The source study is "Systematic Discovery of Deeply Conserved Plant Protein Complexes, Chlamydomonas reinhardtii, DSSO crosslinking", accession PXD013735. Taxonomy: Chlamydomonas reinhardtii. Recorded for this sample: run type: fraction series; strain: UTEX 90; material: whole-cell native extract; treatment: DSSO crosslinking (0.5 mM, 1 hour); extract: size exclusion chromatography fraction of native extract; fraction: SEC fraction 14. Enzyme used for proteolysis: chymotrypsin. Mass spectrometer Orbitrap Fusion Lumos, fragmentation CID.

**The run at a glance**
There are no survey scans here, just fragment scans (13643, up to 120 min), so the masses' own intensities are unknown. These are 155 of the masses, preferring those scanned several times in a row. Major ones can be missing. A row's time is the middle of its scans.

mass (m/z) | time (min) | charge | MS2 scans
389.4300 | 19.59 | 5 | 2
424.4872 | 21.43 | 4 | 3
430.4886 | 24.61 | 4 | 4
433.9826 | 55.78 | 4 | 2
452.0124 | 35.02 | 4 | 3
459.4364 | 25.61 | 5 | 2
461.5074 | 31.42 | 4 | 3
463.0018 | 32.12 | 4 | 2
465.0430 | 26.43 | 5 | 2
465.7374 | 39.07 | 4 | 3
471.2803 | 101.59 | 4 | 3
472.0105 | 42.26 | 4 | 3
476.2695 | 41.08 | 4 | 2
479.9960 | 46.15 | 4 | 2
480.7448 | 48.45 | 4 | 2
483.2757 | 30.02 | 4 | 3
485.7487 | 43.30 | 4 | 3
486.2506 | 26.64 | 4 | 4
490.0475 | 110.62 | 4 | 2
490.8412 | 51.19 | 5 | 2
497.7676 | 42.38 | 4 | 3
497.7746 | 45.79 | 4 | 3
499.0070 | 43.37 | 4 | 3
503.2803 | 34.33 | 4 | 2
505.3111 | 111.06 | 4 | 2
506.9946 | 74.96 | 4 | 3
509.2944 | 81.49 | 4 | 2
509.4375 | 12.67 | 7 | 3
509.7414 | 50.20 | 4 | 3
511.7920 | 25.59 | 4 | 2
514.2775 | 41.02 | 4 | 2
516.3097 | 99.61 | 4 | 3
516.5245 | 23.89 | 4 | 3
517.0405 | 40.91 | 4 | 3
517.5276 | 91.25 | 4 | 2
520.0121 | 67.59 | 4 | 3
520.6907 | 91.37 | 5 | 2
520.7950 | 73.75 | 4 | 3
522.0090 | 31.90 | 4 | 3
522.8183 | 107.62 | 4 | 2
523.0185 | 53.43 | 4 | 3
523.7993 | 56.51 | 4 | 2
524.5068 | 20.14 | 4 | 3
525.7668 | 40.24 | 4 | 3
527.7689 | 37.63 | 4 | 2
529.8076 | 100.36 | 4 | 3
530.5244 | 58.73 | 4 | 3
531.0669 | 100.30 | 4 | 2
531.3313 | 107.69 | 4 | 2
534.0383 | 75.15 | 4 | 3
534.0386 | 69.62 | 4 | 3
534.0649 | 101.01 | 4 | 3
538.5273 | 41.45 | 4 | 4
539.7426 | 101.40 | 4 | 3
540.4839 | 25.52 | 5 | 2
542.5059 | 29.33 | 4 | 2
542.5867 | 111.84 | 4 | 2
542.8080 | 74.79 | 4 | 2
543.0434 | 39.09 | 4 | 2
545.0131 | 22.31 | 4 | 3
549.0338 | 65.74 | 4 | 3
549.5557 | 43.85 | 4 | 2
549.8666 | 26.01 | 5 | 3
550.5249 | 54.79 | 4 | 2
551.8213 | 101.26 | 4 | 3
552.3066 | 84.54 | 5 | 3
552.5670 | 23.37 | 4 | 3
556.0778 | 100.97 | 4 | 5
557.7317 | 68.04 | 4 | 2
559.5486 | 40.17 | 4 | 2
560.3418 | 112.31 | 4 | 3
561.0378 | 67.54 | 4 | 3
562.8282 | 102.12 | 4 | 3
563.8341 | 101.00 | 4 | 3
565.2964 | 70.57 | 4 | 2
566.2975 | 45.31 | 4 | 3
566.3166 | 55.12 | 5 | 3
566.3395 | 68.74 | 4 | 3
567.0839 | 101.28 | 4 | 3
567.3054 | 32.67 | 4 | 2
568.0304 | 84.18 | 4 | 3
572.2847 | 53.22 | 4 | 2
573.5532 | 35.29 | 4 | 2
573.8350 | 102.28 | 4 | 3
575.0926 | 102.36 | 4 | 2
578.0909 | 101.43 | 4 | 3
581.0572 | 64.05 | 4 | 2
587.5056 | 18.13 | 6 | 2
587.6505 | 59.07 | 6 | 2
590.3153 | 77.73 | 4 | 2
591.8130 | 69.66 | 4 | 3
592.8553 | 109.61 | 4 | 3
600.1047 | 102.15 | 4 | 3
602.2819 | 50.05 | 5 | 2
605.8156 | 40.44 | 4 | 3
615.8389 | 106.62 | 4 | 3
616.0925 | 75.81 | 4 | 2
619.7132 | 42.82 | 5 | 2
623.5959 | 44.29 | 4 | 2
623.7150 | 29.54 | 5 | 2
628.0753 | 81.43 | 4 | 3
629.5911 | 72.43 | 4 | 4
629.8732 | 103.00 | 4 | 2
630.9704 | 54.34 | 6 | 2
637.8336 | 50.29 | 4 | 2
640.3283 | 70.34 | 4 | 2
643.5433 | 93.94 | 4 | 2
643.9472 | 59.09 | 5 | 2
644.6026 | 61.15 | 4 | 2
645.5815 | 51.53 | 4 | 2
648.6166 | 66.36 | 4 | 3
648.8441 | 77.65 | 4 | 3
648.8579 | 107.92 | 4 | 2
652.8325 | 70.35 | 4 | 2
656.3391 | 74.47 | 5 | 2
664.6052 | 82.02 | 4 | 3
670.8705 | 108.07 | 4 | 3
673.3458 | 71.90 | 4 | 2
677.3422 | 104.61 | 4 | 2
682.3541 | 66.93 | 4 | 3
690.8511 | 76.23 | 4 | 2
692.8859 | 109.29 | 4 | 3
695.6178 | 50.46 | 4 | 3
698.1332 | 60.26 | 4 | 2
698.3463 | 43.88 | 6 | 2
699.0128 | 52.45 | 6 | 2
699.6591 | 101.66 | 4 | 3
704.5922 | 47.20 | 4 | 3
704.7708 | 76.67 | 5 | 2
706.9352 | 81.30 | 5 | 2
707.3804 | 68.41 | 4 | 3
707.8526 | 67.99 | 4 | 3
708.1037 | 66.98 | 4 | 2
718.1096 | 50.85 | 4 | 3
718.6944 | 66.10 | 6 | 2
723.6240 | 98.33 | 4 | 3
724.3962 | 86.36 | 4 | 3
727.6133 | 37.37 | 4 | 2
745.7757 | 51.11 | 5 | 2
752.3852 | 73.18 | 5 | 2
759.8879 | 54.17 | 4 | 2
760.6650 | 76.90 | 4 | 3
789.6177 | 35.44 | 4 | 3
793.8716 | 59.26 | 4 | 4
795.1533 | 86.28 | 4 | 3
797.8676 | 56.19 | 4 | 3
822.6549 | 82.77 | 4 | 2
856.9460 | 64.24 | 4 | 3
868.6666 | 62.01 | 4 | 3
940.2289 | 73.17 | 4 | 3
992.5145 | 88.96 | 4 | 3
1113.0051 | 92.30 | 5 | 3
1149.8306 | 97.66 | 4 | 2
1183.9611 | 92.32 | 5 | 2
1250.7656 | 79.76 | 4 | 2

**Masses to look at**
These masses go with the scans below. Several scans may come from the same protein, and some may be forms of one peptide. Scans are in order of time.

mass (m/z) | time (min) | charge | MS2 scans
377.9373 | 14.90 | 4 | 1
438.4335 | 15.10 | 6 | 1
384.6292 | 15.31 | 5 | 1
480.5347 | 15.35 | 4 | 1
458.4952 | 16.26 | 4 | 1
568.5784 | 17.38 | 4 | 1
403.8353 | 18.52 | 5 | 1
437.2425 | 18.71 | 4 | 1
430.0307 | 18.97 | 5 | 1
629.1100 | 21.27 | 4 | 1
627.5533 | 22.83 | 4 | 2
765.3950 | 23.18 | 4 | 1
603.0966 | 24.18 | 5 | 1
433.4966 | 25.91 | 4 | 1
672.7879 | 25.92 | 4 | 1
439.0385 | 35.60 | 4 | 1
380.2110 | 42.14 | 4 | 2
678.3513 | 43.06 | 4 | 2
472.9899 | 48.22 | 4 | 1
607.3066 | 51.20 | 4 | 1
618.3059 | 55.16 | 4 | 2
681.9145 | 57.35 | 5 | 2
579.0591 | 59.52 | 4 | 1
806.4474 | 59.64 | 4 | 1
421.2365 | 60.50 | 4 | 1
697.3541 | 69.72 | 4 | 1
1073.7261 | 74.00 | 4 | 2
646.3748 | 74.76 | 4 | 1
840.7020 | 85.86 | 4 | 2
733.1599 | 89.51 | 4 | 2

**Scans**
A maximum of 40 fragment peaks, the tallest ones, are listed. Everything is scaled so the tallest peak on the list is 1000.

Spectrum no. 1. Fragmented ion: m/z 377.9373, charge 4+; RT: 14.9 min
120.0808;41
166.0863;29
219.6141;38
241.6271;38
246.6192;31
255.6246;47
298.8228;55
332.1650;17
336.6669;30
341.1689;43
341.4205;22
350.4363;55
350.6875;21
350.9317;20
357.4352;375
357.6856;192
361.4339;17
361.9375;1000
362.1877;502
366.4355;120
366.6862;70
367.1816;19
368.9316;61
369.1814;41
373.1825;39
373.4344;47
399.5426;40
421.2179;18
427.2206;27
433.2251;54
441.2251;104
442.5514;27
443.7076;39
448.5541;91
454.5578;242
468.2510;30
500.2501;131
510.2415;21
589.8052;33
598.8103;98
Annotation:
  166.0863 y1
  443.7076 y7^2
  500.2501 y8^2
  373.1825 b3
  510.2415 b4
  255.6246 b4^2
  298.8228 b7^3
  598.8103 b10^2
  399.5426 b10^3
  448.5541 b11^3
  468.2510 y8-CH4SO^2
  246.6192 b4-H2O^2
  589.8052 b10-H2O^2
  361.9375 parent-CH4SO^4
  373.4344 parent-H2O^4
  120.0808 imm F
  362.1877 parent-CH4SO^4 isotope
Candidate: TRDHIRDSSKM(+15.99)F
How sure: secure, 99%
Not ruled out: none close
Protein: 50S ribosomal protein L35 (CHLRE_04g217932v5, A8JEP1)

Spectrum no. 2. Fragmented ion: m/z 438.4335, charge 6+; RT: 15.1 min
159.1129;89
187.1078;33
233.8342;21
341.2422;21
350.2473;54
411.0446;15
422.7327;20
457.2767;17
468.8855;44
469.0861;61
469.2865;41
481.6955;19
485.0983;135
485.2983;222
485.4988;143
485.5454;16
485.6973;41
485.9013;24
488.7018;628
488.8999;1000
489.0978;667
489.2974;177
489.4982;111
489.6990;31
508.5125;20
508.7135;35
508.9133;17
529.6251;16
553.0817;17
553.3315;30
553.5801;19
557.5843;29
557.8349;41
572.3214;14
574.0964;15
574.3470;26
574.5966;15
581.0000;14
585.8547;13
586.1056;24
Annotation:
  350.2473 y6^2
  233.8342 y6^3
  187.1078 b2
  557.8349 y10-NH3^2
  159.1129 a2
Candidate: SVVIQKEKNQIKVTTTEPKKAKK
How sure: uncertain, 60%
Not ruled out: none close
Protein: Large ribosomal subunit protein bL9c (CHLRE_12g556050v5, A0A2K3D5T7), if the peptide is right

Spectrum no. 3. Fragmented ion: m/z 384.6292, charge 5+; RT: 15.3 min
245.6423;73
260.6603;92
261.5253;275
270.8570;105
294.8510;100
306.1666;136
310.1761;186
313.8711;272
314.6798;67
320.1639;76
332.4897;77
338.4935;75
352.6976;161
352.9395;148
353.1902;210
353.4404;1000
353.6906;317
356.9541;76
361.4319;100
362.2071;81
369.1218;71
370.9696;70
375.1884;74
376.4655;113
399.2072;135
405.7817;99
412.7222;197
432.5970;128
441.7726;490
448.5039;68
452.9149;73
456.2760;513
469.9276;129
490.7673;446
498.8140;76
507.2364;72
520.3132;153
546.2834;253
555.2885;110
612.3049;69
Annotation:
  412.7222 y7^2
  490.7673 y9^2
  555.2885 y10^2
  405.7817 b8^2
  270.8570 b8^3
  313.8711 b9^3
  498.8140 b10^2
  546.2834 y10-H2O^2
Candidate: AKKGKVVVEGVNQGQKHL
How sure: uncertain, 60%
Not ruled out: none close
Protein: KOW domain-containing protein (CHLRE_16g652550v5, A8J9D9), if the peptide is right

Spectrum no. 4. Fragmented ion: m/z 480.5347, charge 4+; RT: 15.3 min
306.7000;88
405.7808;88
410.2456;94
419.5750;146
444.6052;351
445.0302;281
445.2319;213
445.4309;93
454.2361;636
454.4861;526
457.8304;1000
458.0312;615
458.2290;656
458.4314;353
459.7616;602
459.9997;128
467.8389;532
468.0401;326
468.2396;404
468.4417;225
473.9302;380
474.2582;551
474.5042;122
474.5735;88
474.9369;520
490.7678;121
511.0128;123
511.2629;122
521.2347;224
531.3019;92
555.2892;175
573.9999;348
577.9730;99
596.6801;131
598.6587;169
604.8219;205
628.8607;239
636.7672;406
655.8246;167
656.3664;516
Annotation:
  490.7678 y9^2
  555.2892 y10^2
  604.8219 y11^2
  531.3019 y15^3
  573.9999 y16^3
  405.7808 b8^2
  596.6801 b17^3
Candidate: AKKGKVVVEGVNQGQKHL
How sure: probable, 90%
Not ruled out: none close
Protein: KOW domain-containing protein (CHLRE_16g652550v5, A8J9D9)

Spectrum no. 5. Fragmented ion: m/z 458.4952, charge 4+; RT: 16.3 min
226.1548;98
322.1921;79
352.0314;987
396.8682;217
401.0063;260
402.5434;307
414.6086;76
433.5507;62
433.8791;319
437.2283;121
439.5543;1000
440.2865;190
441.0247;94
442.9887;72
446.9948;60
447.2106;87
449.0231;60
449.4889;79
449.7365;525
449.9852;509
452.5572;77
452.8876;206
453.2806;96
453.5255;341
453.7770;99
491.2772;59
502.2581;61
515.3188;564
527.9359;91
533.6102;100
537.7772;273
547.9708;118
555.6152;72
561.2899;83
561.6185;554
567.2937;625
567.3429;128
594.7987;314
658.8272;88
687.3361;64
Annotation:
  515.3188 y5
  322.1921 y6^2
  502.2581 b10^2
  537.7772 b11^2
  594.7987 b12^2
  396.8682 b12^3
  658.8272 b13^2
  439.5543 b13^3
  687.3361 b14^2
  533.6102 b16^3
  567.2937 b17^3
  440.2865 y4-H2O
Candidate: M(+15.99)SIRRAGSAGANQGPKTL
How sure: probable, 90%
Not ruled out: none close
Protein: Coatomer subunit alpha (CHLRE_13g565850v5, A0A2K3CZA0)

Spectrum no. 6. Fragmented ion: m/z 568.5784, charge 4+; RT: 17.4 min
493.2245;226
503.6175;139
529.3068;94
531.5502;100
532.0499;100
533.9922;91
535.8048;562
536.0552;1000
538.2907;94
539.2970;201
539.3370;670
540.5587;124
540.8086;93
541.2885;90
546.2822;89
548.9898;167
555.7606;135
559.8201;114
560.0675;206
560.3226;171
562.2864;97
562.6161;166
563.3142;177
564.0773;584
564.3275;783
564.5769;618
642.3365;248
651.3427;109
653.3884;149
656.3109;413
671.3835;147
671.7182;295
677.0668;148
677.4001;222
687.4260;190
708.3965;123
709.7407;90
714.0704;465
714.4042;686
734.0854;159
Annotation:
  687.4260 y11^2
  539.3370 y13^3
  653.3884 y16^3
  677.0668 y17^3
  734.0854 y19^3
  541.2885 b6
  656.3109 b7
  503.6175 b14^3
  671.3835 b18^3
  714.0704 b19^3
  562.2864 b11-NH3^2
  564.0773 parent-H2O^4
  564.3275 parent-H2O^4 isotope
  564.5769 parent-H2O^4 2nd isotope
  671.7182 b18^3 isotope
  677.4001 y17^3 isotope
  714.4042 b19^3 isotope
Candidate: AGNAARDNKKNRIVPRHIQL
How sure: probable, 90%
Not ruled out: none close
Protein: Histone H2A (H2A-II, P50567)

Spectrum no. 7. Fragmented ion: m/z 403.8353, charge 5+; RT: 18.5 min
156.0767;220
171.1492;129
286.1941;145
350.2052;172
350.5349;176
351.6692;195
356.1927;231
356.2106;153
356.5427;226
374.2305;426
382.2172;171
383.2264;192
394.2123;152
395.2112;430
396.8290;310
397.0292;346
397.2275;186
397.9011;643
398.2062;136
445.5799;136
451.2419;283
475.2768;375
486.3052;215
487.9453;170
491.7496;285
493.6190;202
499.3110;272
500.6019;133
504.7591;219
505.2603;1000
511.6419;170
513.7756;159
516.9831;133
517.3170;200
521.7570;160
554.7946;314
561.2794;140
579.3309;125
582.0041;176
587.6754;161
Annotation: none made
Candidate: no reliable match

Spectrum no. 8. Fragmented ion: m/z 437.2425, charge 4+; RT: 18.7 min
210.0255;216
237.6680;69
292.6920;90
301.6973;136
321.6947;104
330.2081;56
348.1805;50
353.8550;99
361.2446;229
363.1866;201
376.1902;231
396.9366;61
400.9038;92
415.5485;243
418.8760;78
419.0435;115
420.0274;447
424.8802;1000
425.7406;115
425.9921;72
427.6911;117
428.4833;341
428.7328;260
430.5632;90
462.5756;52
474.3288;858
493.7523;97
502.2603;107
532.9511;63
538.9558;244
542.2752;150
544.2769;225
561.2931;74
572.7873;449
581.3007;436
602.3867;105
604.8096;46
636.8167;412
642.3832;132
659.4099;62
Annotation:
  361.2446 y3
  474.3288 y4
  237.6680 y4^2
  602.3867 y5
  301.6973 y5^2
  659.4099 y6
  330.2081 y6^2
  502.2603 y13^3
  493.7523 b8^2
  544.2769 b9^2
  363.1866 b9^3
  572.7873 b10^2
  636.8167 b11^2
  424.8802 b11^3
  462.5756 b12^3
  538.9558 b14^3
  292.6920 y5-H2O^2
  642.3832 y6-NH3
  321.6947 y6-NH3^2
Candidate: LKPKM(+15.99)ENETGQIKTL
How sure: secure, 98%
Not ruled out: none close
Protein: KOW domain-containing protein (CHLRE_16g652550v5, A8J9D9)

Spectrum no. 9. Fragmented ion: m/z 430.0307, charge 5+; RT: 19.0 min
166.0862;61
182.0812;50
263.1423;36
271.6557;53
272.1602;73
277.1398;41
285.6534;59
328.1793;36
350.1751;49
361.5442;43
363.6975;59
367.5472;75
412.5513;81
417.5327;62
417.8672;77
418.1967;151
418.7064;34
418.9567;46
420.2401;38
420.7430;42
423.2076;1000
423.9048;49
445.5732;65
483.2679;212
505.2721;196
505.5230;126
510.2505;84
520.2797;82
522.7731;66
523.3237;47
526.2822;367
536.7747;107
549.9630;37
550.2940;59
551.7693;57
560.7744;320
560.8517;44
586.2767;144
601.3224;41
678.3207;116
Annotation:
  328.1793 y6^2
  412.5513 y11^3
  445.5732 y12^3
  483.2679 y13^3
  526.2822 y14^3
  549.9630 y15^3
  285.6534 b6^2
  350.1751 b7^2
  277.1398 b6-NH3^2
  550.2940 y15^3 isotope
Candidate: GAKNQAEIVPKPEEIKGSNH
How sure: outside chance, 35%
Not ruled out: none close
Protein: 40S ribosomal protein S8 (CHLRE_06g272800v5, A8HVQ1), if the peptide is right

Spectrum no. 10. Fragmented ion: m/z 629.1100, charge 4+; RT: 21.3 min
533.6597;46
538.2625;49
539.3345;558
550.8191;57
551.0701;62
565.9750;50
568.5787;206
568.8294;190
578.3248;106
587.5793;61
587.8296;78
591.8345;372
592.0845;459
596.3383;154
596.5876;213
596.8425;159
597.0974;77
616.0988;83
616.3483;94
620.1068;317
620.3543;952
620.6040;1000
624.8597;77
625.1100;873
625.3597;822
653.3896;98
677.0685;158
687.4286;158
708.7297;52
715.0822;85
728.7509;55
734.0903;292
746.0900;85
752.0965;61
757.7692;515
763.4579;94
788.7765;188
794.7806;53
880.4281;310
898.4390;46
Compared with scan 6, the neutral mass is about 242.13 Da heavier. Shared peaks include scan 6's y11^2, y13^3, y16^3, y17^3 and y19^3. Moved by the same mass, divided by the ion's charge: that scan's b7 to 898.4390 (b9 here), b18^3 to 752.0965 (b20^3 here), b19^3 to 794.7806 (b21^3 here).
Annotation:
  763.4579 y6
  687.4286 y11^2
  539.3345 y13^3
  653.3896 y16^3
  677.0685 y17^3
  715.0822 y18^3
  734.0903 y19^3
  550.8191 y19^4
  757.7692 y20^3
  568.5787 y20^4
  898.4390 b9
  752.0965 b20^3
  794.7806 b21^3
  538.2625 b6-H2O
  880.4281 b9-H2O
  624.8597 parent-NH3^4
  551.0701 y19^4 isotope
  568.8294 y20^4 isotope
Candidate: ELAGNAARDNKKNRIVPRHIQL
How sure: probable, 90%
Not ruled out: none close
Protein: Histone H2A (H2A-II, P50567)

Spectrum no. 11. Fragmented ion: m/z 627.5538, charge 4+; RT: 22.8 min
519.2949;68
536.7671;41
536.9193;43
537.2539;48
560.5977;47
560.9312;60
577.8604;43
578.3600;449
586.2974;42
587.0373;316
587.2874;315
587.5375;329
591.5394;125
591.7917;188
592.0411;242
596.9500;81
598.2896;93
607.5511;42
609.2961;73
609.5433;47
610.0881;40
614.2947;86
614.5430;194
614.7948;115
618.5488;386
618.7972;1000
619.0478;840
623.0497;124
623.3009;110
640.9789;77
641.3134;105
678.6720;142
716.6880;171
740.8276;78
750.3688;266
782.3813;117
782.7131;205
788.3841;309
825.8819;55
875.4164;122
Annotation:
  519.2949 y4
  740.8276 y13^2
  536.9193 y14^3
  560.5977 y15^3
  598.2896 y16^3
  640.9789 y17^3
  678.6720 y18^3
  716.6880 y19^3
  750.3688 y20^3
  788.3841 y21^3
  591.5394 y21^4
  623.0497 parent-H2O^4
  623.3009 parent-NH3^4
  537.2539 y14^3 isotope
  560.9312 y15^3 isotope
  591.7917 y21^4 isotope
  592.0411 y21^4 2nd isotope
  641.3134 y17^3 isotope
Candidate: GSNTNLQLAKGTDEDDETVPKKM(+15.99)
How sure: probable, 90%
Not ruled out: none close
Protein: RCC1-like domain-containing protein (CHLRE_12g498450v5, A8JGJ7)

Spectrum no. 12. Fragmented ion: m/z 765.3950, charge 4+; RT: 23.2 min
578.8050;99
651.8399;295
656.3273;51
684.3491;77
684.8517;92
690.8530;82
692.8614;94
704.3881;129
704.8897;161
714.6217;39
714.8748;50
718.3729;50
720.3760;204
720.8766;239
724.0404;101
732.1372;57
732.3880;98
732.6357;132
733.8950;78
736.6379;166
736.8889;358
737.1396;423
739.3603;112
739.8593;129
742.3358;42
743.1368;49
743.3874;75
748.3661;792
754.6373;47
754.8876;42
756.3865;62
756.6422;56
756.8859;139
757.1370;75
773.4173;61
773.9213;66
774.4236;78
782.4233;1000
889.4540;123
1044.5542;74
Annotation:
  774.4236 y6
  889.4540 y7
  782.4233 y12^2
  1044.5542 y17^2
  736.6379 y24^4
  690.8530 b12^2
  748.3661 b13^2
  724.0404 b18^3
  773.4173 y12-H2O^2
  739.3603 b13-H2O^2
  739.8593 b13-NH3^2
  736.8889 y24^4 isotope
  737.1396 y24^4 2nd isotope
  773.9213 y12-H2O^2 isotope
Candidate: DNRNNKQTPKSPDFRKKDDRTQALW
How sure: uncertain, 60%
Not ruled out: none close
Protein: 38 kDa RNA-binding protein (RB38, Q6EMK7), if the peptide is right

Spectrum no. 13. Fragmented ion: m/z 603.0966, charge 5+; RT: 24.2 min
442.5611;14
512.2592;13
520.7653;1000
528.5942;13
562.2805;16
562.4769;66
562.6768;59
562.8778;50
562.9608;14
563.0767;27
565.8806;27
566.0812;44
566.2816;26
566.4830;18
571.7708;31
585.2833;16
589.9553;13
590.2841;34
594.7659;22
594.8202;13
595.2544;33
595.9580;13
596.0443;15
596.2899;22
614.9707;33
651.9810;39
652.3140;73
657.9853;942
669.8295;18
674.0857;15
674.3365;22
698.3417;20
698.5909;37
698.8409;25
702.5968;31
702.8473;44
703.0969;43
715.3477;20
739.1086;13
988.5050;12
Annotation:
  715.3477 y14^2
  614.9707 y17^3
  657.9853 y18^3
  520.7653 b11^2
  585.2833 b12^2
  442.5611 b13^3
  566.2816 b17^3
Candidate: RVAERAAGGGDERQEGGGGRRGAEELANW
How sure: uncertain, 60%
Not ruled out: none close
Protein: 38 kDa RNA-binding protein (RB38, Q6EMK7), if the peptide is right

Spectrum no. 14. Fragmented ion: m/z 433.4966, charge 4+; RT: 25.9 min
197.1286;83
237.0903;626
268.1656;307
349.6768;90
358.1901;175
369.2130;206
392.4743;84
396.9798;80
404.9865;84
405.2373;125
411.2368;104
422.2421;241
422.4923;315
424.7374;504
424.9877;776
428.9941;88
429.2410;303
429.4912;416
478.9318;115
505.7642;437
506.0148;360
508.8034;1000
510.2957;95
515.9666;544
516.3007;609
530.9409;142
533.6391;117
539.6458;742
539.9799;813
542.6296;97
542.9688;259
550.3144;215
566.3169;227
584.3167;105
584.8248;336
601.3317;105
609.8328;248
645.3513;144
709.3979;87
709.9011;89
Annotation:
  508.8034 y9^2
  566.3169 y10^2
  609.8328 y11^2
  645.3513 y12^2
  709.3979 y13^2
  515.9666 y14^3
  539.6458 y15^3
  404.9865 y15^4
  358.1901 b7^2
  349.6768 b7-NH3^2
  428.9941 parent-H2O^4
  429.2410 parent-NH3^4
  405.2373 y15^4 isotope
  429.4912 parent-NH3^4 isotope
  516.3007 y14^3 isotope
  539.9799 y15^3 isotope
  709.9011 y13^2 isotope
Candidate: NAKKASDSRAAIRVPF
How sure: probable, 90%
Not ruled out: none close
Protein: Uncharacterized protein (CHLRE_13g573400v5, A8HSV0)

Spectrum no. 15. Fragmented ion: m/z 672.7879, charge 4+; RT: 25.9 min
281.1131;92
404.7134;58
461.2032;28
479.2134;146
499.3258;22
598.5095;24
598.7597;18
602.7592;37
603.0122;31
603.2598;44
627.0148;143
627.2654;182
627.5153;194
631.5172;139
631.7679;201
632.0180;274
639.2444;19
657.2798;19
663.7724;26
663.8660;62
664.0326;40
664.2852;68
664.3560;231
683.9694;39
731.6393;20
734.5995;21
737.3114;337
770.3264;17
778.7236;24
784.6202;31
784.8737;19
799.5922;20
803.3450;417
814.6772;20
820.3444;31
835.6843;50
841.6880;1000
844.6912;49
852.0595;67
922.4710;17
Annotation:
  281.1131 y2
  479.2134 y4
  639.2444 y5
  820.3444 y20^3
  683.9694 b18^3
  737.3114 b19^3
  803.3450 b21^3
  841.6880 b22^3
  461.2032 y4-H2O
Candidate: ASAPRTEDC(+57.02)VGC(+57.02)KRC(+57.02)ETAC(+57.02)PTDF
How sure: uncertain, 60%
Not ruled out: none close
Protein: Photosystem I iron-sulfur center (psaC, Q00914), if the peptide is right

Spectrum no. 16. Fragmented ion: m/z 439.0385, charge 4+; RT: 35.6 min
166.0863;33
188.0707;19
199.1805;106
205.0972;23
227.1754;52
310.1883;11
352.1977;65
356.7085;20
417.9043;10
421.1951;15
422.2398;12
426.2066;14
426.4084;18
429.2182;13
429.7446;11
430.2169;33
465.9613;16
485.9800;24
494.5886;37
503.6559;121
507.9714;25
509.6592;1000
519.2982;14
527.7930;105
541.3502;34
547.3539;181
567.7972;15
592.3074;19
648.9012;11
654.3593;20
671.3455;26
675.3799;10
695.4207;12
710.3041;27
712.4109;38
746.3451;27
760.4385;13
Annotation:
  485.9800 y14^3
  509.6592 y15^3
  547.3539 y16^3
  227.1754 b2
  541.3502 b16^3
  199.1805 a2
Candidate: IIAGKDKGKVGTIIKVL
How sure: favoured, 80%
Not ruled out: none close
Protein: KOW domain-containing protein (CHLRE_16g652550v5, A8J9D9), if the peptide is right

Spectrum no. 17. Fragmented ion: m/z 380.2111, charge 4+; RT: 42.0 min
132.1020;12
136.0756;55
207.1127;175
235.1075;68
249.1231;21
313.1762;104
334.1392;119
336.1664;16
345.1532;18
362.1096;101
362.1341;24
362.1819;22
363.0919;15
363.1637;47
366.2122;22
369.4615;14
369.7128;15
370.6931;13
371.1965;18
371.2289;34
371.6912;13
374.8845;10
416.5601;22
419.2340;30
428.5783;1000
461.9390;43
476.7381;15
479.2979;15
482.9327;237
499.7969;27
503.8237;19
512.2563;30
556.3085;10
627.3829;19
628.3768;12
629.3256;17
Annotation:
  499.7969 y9^2
  371.2289 y10^3
  428.5783 y12^3
  482.9327 y13^3
  235.1075 b2
  207.1127 a2
  136.0756 imm Y
Candidate: AYGDLPKIGGGRKW
How sure: favoured, 70%
Not ruled out: none close
Protein: KOW domain-containing protein (CHLRE_16g652550v5, A8J9D9), if the peptide is right

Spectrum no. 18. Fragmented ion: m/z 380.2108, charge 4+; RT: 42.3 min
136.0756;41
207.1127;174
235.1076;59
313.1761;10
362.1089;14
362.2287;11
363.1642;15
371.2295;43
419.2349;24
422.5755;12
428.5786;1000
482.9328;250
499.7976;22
Annotation:
  499.7976 y9^2
  371.2295 y10^3
  428.5786 y12^3
  482.9328 y13^3
  235.1076 b2
  207.1127 a2
  136.0756 imm Y
Candidate: AYGDLPKIGGGRKW
How sure: probable, 85%
Not ruled out: none close
Protein: KOW domain-containing protein (CHLRE_16g652550v5, A8J9D9)

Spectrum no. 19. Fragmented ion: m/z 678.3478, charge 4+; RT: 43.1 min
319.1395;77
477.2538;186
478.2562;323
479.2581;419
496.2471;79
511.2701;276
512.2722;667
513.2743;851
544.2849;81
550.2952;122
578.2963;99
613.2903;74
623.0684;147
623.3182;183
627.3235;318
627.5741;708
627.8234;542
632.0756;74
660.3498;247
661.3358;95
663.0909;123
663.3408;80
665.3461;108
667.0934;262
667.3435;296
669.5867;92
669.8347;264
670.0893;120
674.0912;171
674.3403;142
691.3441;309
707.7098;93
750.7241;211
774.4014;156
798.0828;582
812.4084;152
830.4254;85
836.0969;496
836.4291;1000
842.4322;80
Annotation:
  319.1395 y2
  544.2849 y10^2
  665.3461 y12^2
  578.2963 b11^2
  691.3441 b13^2
  812.4084 b15^2
  660.3498 b18^3
  707.7098 b20^3
  750.7241 b21^3
  774.4014 b22^3
  798.0828 b23^3
  836.0969 b24^3
  674.0912 parent-NH3^4
  674.3403 parent-NH3^4 isotope
  836.4291 b24^3 isotope
Candidate: RQAERSAAPSTPELEAKRAAEAANW
How sure: probable, 90%
Not ruled out: none close
Protein: 38 kDa RNA-binding protein (RB38, Q6EMK7)

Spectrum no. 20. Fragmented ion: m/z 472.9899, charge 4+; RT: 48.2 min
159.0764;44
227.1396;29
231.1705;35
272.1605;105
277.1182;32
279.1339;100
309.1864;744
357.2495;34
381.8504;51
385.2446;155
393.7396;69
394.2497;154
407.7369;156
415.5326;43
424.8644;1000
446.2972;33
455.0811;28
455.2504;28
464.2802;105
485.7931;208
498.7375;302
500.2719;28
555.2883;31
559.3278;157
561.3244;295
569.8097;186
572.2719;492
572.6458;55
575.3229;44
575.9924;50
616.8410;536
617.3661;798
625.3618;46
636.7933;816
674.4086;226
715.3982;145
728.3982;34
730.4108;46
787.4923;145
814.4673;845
Annotation:
  279.1339 y2
  617.3661 y5
  309.1864 y5^2
  498.7375 b9^2
  572.2719 b10^2
  381.8504 b10^3
  636.7933 b11^2
  424.8644 b11^3
  728.3982 y6-H2O
  277.1182 int FE
Candidate: M(+15.99)HRQLGAADFEPLKPY
How sure: probable, 90%
Not ruled out: none close
Protein: Coatomer subunit alpha (CHLRE_13g565850v5, A0A2K3CZA0)

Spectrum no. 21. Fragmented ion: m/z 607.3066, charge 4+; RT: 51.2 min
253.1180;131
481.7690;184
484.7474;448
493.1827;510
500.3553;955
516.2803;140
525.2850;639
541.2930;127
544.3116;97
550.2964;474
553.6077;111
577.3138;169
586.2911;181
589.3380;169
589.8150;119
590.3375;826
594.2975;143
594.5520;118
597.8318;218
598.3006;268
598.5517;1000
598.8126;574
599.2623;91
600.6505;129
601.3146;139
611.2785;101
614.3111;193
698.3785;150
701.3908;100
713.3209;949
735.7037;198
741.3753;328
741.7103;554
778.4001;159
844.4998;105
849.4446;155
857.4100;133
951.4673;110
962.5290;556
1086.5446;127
Annotation:
  778.4001 y14^2
  614.3111 y17^3
  586.2911 b6
  484.7474 b10^2
  741.3753 b22^3
  951.4673 b10-NH3
  741.7103 b22^3 isotope
Candidate: AERSAAPSTPELEAKRAAEAANW
How sure: outside chance, 30%
Not ruled out: none close
Protein: 38 kDa RNA-binding protein (RB38, Q6EMK7), if the peptide is right

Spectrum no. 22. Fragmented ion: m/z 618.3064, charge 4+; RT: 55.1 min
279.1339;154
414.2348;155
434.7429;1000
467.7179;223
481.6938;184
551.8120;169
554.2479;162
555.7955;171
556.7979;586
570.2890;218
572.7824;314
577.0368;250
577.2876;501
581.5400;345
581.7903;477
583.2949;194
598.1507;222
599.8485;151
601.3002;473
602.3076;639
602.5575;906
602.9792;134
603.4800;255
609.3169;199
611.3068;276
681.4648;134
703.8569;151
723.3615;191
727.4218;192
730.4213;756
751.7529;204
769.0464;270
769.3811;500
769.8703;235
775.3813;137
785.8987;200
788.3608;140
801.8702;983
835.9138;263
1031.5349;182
Annotation:
  434.7429 y8^2
  611.3068 b10^2
  801.8702 b13^2
  723.3615 b19^3
  769.0464 b20^3
  602.3076 parent-CH4SO^4
  602.5575 parent-CH4SO^4 isotope
  769.3811 b20^3 isotope
Candidate: RM(+15.99)GTLIDRFDEHDGPVRGVHF
How sure: uncertain, 60%
Not ruled out: none close
Protein: Coatomer subunit alpha (CHLRE_13g565850v5, A0A2K3CZA0), if the peptide is right

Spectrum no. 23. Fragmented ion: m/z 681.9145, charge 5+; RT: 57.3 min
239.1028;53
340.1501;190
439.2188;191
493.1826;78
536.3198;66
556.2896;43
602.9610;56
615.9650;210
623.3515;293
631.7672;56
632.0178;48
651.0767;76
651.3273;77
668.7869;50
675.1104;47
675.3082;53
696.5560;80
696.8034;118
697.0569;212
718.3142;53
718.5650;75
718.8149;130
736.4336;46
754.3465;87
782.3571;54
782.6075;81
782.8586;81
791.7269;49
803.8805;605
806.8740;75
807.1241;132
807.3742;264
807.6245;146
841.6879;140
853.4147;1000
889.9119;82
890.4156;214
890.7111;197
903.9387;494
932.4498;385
Annotation:
  536.3198 y4
  623.3515 y5
  736.4336 y6
  841.6879 b22^3
  890.7111 b23^3
Candidate: ASAPRTEDC(+57.02)VGC(+57.02)KRC(+57.02)ETAC(+57.02)PTDFLSVRVY
How sure: uncertain, 60%
Not ruled out: none close
Protein: Photosystem I iron-sulfur center (psaC, Q00914), if the peptide is right

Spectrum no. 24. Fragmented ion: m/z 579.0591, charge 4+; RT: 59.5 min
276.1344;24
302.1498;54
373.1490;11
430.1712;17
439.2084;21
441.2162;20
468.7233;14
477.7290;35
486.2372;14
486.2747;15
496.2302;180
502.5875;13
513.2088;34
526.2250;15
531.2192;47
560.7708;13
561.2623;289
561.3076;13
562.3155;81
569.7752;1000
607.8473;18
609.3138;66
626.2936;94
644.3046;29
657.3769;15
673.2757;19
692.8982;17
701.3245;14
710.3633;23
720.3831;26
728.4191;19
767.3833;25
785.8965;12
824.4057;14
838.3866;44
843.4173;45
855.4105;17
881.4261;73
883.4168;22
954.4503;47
Annotation:
  607.8473 y11^2
  657.3769 y12^2
  692.8982 y13^2
  728.4191 y14^2
  785.8965 b15^2
Candidate: NNDKEEKAAVIAASERARDIL
How sure: probable, 90%
Not ruled out: none close
Protein: Anticodon-binding domain-containing protein (CHLRE_07g351300v5, A0A2K3DLB8)

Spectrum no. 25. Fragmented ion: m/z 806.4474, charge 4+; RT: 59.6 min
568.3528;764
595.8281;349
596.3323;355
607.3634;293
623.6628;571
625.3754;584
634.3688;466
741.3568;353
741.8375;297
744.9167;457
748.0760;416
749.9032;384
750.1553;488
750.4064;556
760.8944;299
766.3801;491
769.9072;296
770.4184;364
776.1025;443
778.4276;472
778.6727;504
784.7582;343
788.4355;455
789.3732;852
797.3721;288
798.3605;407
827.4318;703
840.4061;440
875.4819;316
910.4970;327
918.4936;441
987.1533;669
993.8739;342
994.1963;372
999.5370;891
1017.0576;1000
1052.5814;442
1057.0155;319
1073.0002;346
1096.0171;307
Annotation:
  1017.0576 y18^2
  1052.5814 y19^2
  875.4819 y24^3
  918.4936 y25^3
  999.5370 y27^3
  749.9032 y27^4
  595.8281 b11^2
  788.4355 b22^3
  596.3323 b11^2 isotope
  750.1553 y27^4 isotope
  750.4064 y27^4 2nd isotope
Candidate: IIDKEGVVQHATINNLAFGRSVDETKRVL
How sure: uncertain, 60%
Not ruled out: none close
Protein: Peroxiredoxin (thioredoxin peroxidase, Q9FE86), if the peptide is right

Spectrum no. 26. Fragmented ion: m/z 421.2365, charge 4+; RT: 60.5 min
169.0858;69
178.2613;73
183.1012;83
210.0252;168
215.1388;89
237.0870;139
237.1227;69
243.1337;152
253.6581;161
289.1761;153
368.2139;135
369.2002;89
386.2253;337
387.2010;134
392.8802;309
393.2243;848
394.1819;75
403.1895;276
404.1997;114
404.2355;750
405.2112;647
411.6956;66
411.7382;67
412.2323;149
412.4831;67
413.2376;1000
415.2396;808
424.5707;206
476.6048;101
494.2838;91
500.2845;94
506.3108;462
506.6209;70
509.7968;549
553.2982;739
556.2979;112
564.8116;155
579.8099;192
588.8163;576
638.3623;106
Annotation:
  237.1227 y2
  393.2243 y3
  506.3108 y4
  253.6581 y4^2
  289.1761 y5^2
  556.2979 y10^2
  553.2982 b10^2
  369.2002 b10^3
  588.8163 b11^2
  392.8802 b11^3
  579.8099 b11-H2O^2
Candidate: KLVTEGKFSDALRAF
How sure: probable, 90%
Not ruled out: none close
Protein: Coatomer subunit alpha (CHLRE_13g565850v5, A0A2K3CZA0)

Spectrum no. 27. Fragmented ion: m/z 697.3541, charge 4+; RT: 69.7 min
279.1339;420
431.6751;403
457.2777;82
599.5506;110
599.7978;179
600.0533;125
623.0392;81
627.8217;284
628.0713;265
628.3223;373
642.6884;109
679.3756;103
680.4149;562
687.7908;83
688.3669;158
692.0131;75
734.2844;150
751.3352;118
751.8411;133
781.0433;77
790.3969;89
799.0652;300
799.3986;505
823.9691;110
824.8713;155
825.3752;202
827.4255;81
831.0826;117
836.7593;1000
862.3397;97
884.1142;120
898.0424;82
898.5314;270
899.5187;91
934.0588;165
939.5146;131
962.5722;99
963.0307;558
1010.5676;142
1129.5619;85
Annotation:
  279.1339 y2
  1010.5676 y9
  963.0307 y17^2
  734.2844 b6
  862.3397 b7
  431.6751 b7^2
  751.3352 b13^2
  824.8713 b14^2
  1129.5619 b20^2
  799.0652 b21^3
  836.7593 b22^3
  751.8411 b13^2 isotope
  799.3986 b21^3 isotope
  825.3752 b14^2 isotope
Candidate: HQDSEHQPTAEQLFKPTLVAHLPY
How sure: probable, 90%
Not ruled out: none close
Protein: RCC1-like domain-containing protein (CHLRE_12g498450v5, A8JGJ7)

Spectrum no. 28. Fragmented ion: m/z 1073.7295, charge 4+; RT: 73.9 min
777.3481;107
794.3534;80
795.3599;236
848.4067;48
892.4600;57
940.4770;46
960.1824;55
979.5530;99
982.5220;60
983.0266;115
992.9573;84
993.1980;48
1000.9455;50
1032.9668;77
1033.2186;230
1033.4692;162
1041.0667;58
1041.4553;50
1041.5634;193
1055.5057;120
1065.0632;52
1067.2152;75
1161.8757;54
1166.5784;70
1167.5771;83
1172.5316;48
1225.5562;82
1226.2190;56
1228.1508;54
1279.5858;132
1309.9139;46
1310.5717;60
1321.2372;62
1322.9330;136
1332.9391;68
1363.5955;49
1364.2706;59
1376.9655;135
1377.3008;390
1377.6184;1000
Annotation: none made
Candidate: no peptide assigned

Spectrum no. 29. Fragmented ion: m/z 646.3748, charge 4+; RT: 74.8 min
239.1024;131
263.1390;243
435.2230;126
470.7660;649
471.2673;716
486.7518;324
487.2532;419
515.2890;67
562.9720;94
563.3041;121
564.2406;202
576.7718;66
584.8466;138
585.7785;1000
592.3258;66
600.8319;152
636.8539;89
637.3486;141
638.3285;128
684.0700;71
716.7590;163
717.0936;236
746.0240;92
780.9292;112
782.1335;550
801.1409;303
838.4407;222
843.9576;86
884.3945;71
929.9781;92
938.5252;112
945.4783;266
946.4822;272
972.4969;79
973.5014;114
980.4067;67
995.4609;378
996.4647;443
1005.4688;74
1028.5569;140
Annotation: none made
Candidate: not identified

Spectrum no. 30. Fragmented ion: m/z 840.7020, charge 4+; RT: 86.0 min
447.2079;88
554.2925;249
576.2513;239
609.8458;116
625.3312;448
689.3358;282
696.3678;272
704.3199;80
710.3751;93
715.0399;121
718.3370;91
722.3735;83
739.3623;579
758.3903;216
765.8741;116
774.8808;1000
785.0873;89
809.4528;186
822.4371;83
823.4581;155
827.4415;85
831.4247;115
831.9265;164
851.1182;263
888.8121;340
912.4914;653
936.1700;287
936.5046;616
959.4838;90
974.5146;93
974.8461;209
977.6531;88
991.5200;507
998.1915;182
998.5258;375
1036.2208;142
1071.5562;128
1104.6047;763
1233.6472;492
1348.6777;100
Annotation:
  554.2925 y5
  625.3312 y6
  696.3678 y7
  809.4528 y8
  609.8458 y13^2
  722.3735 b12^2
  1071.5562 b19^2
  827.4415 b23^3
  851.1182 b24^3
  888.8121 b25^3
  912.4914 b26^3
  936.1700 b27^3
  974.5146 b28^3
  998.1915 b29^3
  936.5046 b27^3 isotope
  974.8461 b28^3 isotope
  998.5258 b29^3 isotope
Candidate: TSENKDKEIERIQTVEGALPIGAAIAADAIVH
How sure: probable, 90%
Not ruled out: none close
Protein: Uncharacterized protein (CHLRE_13g573400v5, A8HSV0)

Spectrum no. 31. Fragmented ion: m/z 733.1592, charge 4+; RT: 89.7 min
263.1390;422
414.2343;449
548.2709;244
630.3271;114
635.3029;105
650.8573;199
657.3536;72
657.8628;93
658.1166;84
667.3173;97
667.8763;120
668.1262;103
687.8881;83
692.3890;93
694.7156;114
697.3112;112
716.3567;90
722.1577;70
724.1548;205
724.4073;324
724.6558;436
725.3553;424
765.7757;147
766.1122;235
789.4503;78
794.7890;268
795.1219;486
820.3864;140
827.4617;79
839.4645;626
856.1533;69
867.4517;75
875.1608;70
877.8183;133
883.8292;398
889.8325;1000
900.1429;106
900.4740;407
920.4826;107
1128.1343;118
Annotation:
  263.1390 y2
  548.2709 y5
  635.3029 y6
  839.4645 y23^3
  414.2343 b4
  765.7757 b21^3
  794.7890 b22^3
  856.1533 b24^3
  889.8325 b25^3
  766.1122 b21^3 isotope
  795.1219 b22^3 isotope
Candidate: VAKDPSGKPINVLEQHIKNLLSPSTPF
How sure: uncertain, 60%
Not ruled out: none close
Protein: UDP-arabinopyranose mutase (EZY11, A2PZC2), if the peptide is right

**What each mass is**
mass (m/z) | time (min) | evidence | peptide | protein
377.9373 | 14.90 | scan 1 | TRDHIRDSSKM(+15.99)F | 50S ribosomal protein L35 (A8JEP1)
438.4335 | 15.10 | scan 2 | SVVIQKEKNQIKVTTTEPKKAKK (uncertain) | Large ribosomal subunit protein bL9c (A0A2K3D5T7), if the peptide is right
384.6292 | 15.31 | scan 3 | AKKGKVVVEGVNQGQKHL (uncertain) | KOW domain-containing protein (A8J9D9), if the peptide is right
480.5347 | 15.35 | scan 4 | AKKGKVVVEGVNQGQKHL | KOW domain-containing protein (A8J9D9)
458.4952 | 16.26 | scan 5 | M(+15.99)SIRRAGSAGANQGPKTL | Coatomer subunit alpha (A0A2K3CZA0)
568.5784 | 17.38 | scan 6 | AGNAARDNKKNRIVPRHIQL | H2A-II
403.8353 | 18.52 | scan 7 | unlabelled | -
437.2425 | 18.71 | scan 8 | LKPKM(+15.99)ENETGQIKTL | KOW domain-containing protein (A8J9D9)
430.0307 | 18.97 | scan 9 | GAKNQAEIVPKPEEIKGSNH (only a guess) | 40S ribosomal protein S8 (A8HVQ1), if the peptide is right
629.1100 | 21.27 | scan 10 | ELAGNAARDNKKNRIVPRHIQL | H2A-II
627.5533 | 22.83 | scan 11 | GSNTNLQLAKGTDEDDETVPKKM(+15.99) | RCC1-like domain-containing protein (A8JGJ7)
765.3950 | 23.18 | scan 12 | DNRNNKQTPKSPDFRKKDDRTQALW (uncertain) | RB38, if the peptide is right
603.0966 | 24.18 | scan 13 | RVAERAAGGGDERQEGGGGRRGAEELANW (uncertain) | RB38, if the peptide is right
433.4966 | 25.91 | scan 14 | NAKKASDSRAAIRVPF | Uncharacterized protein (A8HSV0)
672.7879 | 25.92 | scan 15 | ASAPRTEDC(+57.02)VGC(+57.02)KRC(+57.02)ETAC(+57.02)PTDF (uncertain) | psaC, if the peptide is right
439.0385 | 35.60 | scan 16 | IIAGKDKGKVGTIIKVL (uncertain) | KOW domain-containing protein (A8J9D9), if the peptide is right
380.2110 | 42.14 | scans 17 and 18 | AYGDLPKIGGGRKW | KOW domain-containing protein (A8J9D9)
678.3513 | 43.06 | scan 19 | RQAERSAAPSTPELEAKRAAEAANW | RB38
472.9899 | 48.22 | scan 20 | M(+15.99)HRQLGAADFEPLKPY | Coatomer subunit alpha (A0A2K3CZA0)
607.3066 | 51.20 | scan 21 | AERSAAPSTPELEAKRAAEAANW (only a guess) | RB38, if the peptide is right
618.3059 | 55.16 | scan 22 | RM(+15.99)GTLIDRFDEHDGPVRGVHF (uncertain) | Coatomer subunit alpha (A0A2K3CZA0), if the peptide is right
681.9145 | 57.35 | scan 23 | ASAPRTEDC(+57.02)VGC(+57.02)KRC(+57.02)ETAC(+57.02)PTDFLSVRVY (uncertain) | psaC, if the peptide is right
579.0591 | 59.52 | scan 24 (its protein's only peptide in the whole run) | NNDKEEKAAVIAASERARDIL | Anticodon-binding domain-containing protein (A0A2K3DLB8) (rests on one peptide)
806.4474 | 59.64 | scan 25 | IIDKEGVVQHATINNLAFGRSVDETKRVL (uncertain) | thioredoxin peroxidase, if the peptide is right
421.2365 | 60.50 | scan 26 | KLVTEGKFSDALRAF | Coatomer subunit alpha (A0A2K3CZA0)
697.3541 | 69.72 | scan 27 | HQDSEHQPTAEQLFKPTLVAHLPY | RCC1-like domain-containing protein (A8JGJ7)
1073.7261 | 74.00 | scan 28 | unlabelled | -
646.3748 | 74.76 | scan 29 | unlabelled | -
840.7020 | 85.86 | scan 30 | TSENKDKEIERIQTVEGALPIGAAIAADAIVH | Uncharacterized protein (A8HSV0)
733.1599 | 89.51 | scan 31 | VAKDPSGKPINVLEQHIKNLLSPSTPF (uncertain) | EZY11, if the peptide is right

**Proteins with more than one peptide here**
- Scans 4, 8 and 18: 3 peptides of KOW domain-containing protein (CHLRE_16g652550v5, A8J9D9). These scans cover residues 39-52 and 95-126 of its 170 residues. Scans 3, 16 and 17 may belong here too.
- Scans 5, 20 and 26: 3 peptides of Coatomer subunit alpha (CHLRE_13g565850v5, A0A2K3CZA0). These scans cover residues 355-372, 964-979 and 1038-1052 of its 1245 residues. Scan 22 may belong here too.
- Scans 6 and 10: 2 peptides of Histone H2A (H2A-II, P50567). These scans cover residues 64-85 of its 129 residues.
- Scans 11 and 27: 2 peptides of RCC1-like domain-containing protein (CHLRE_12g498450v5, A8JGJ7). These scans cover residues 301-324 and 467-489 of its 606 residues.
- Scans 14 and 30: 2 peptides of Uncharacterized protein (CHLRE_13g573400v5, A8HSV0). These scans cover residues 65-96 and 144-159 of its 242 residues.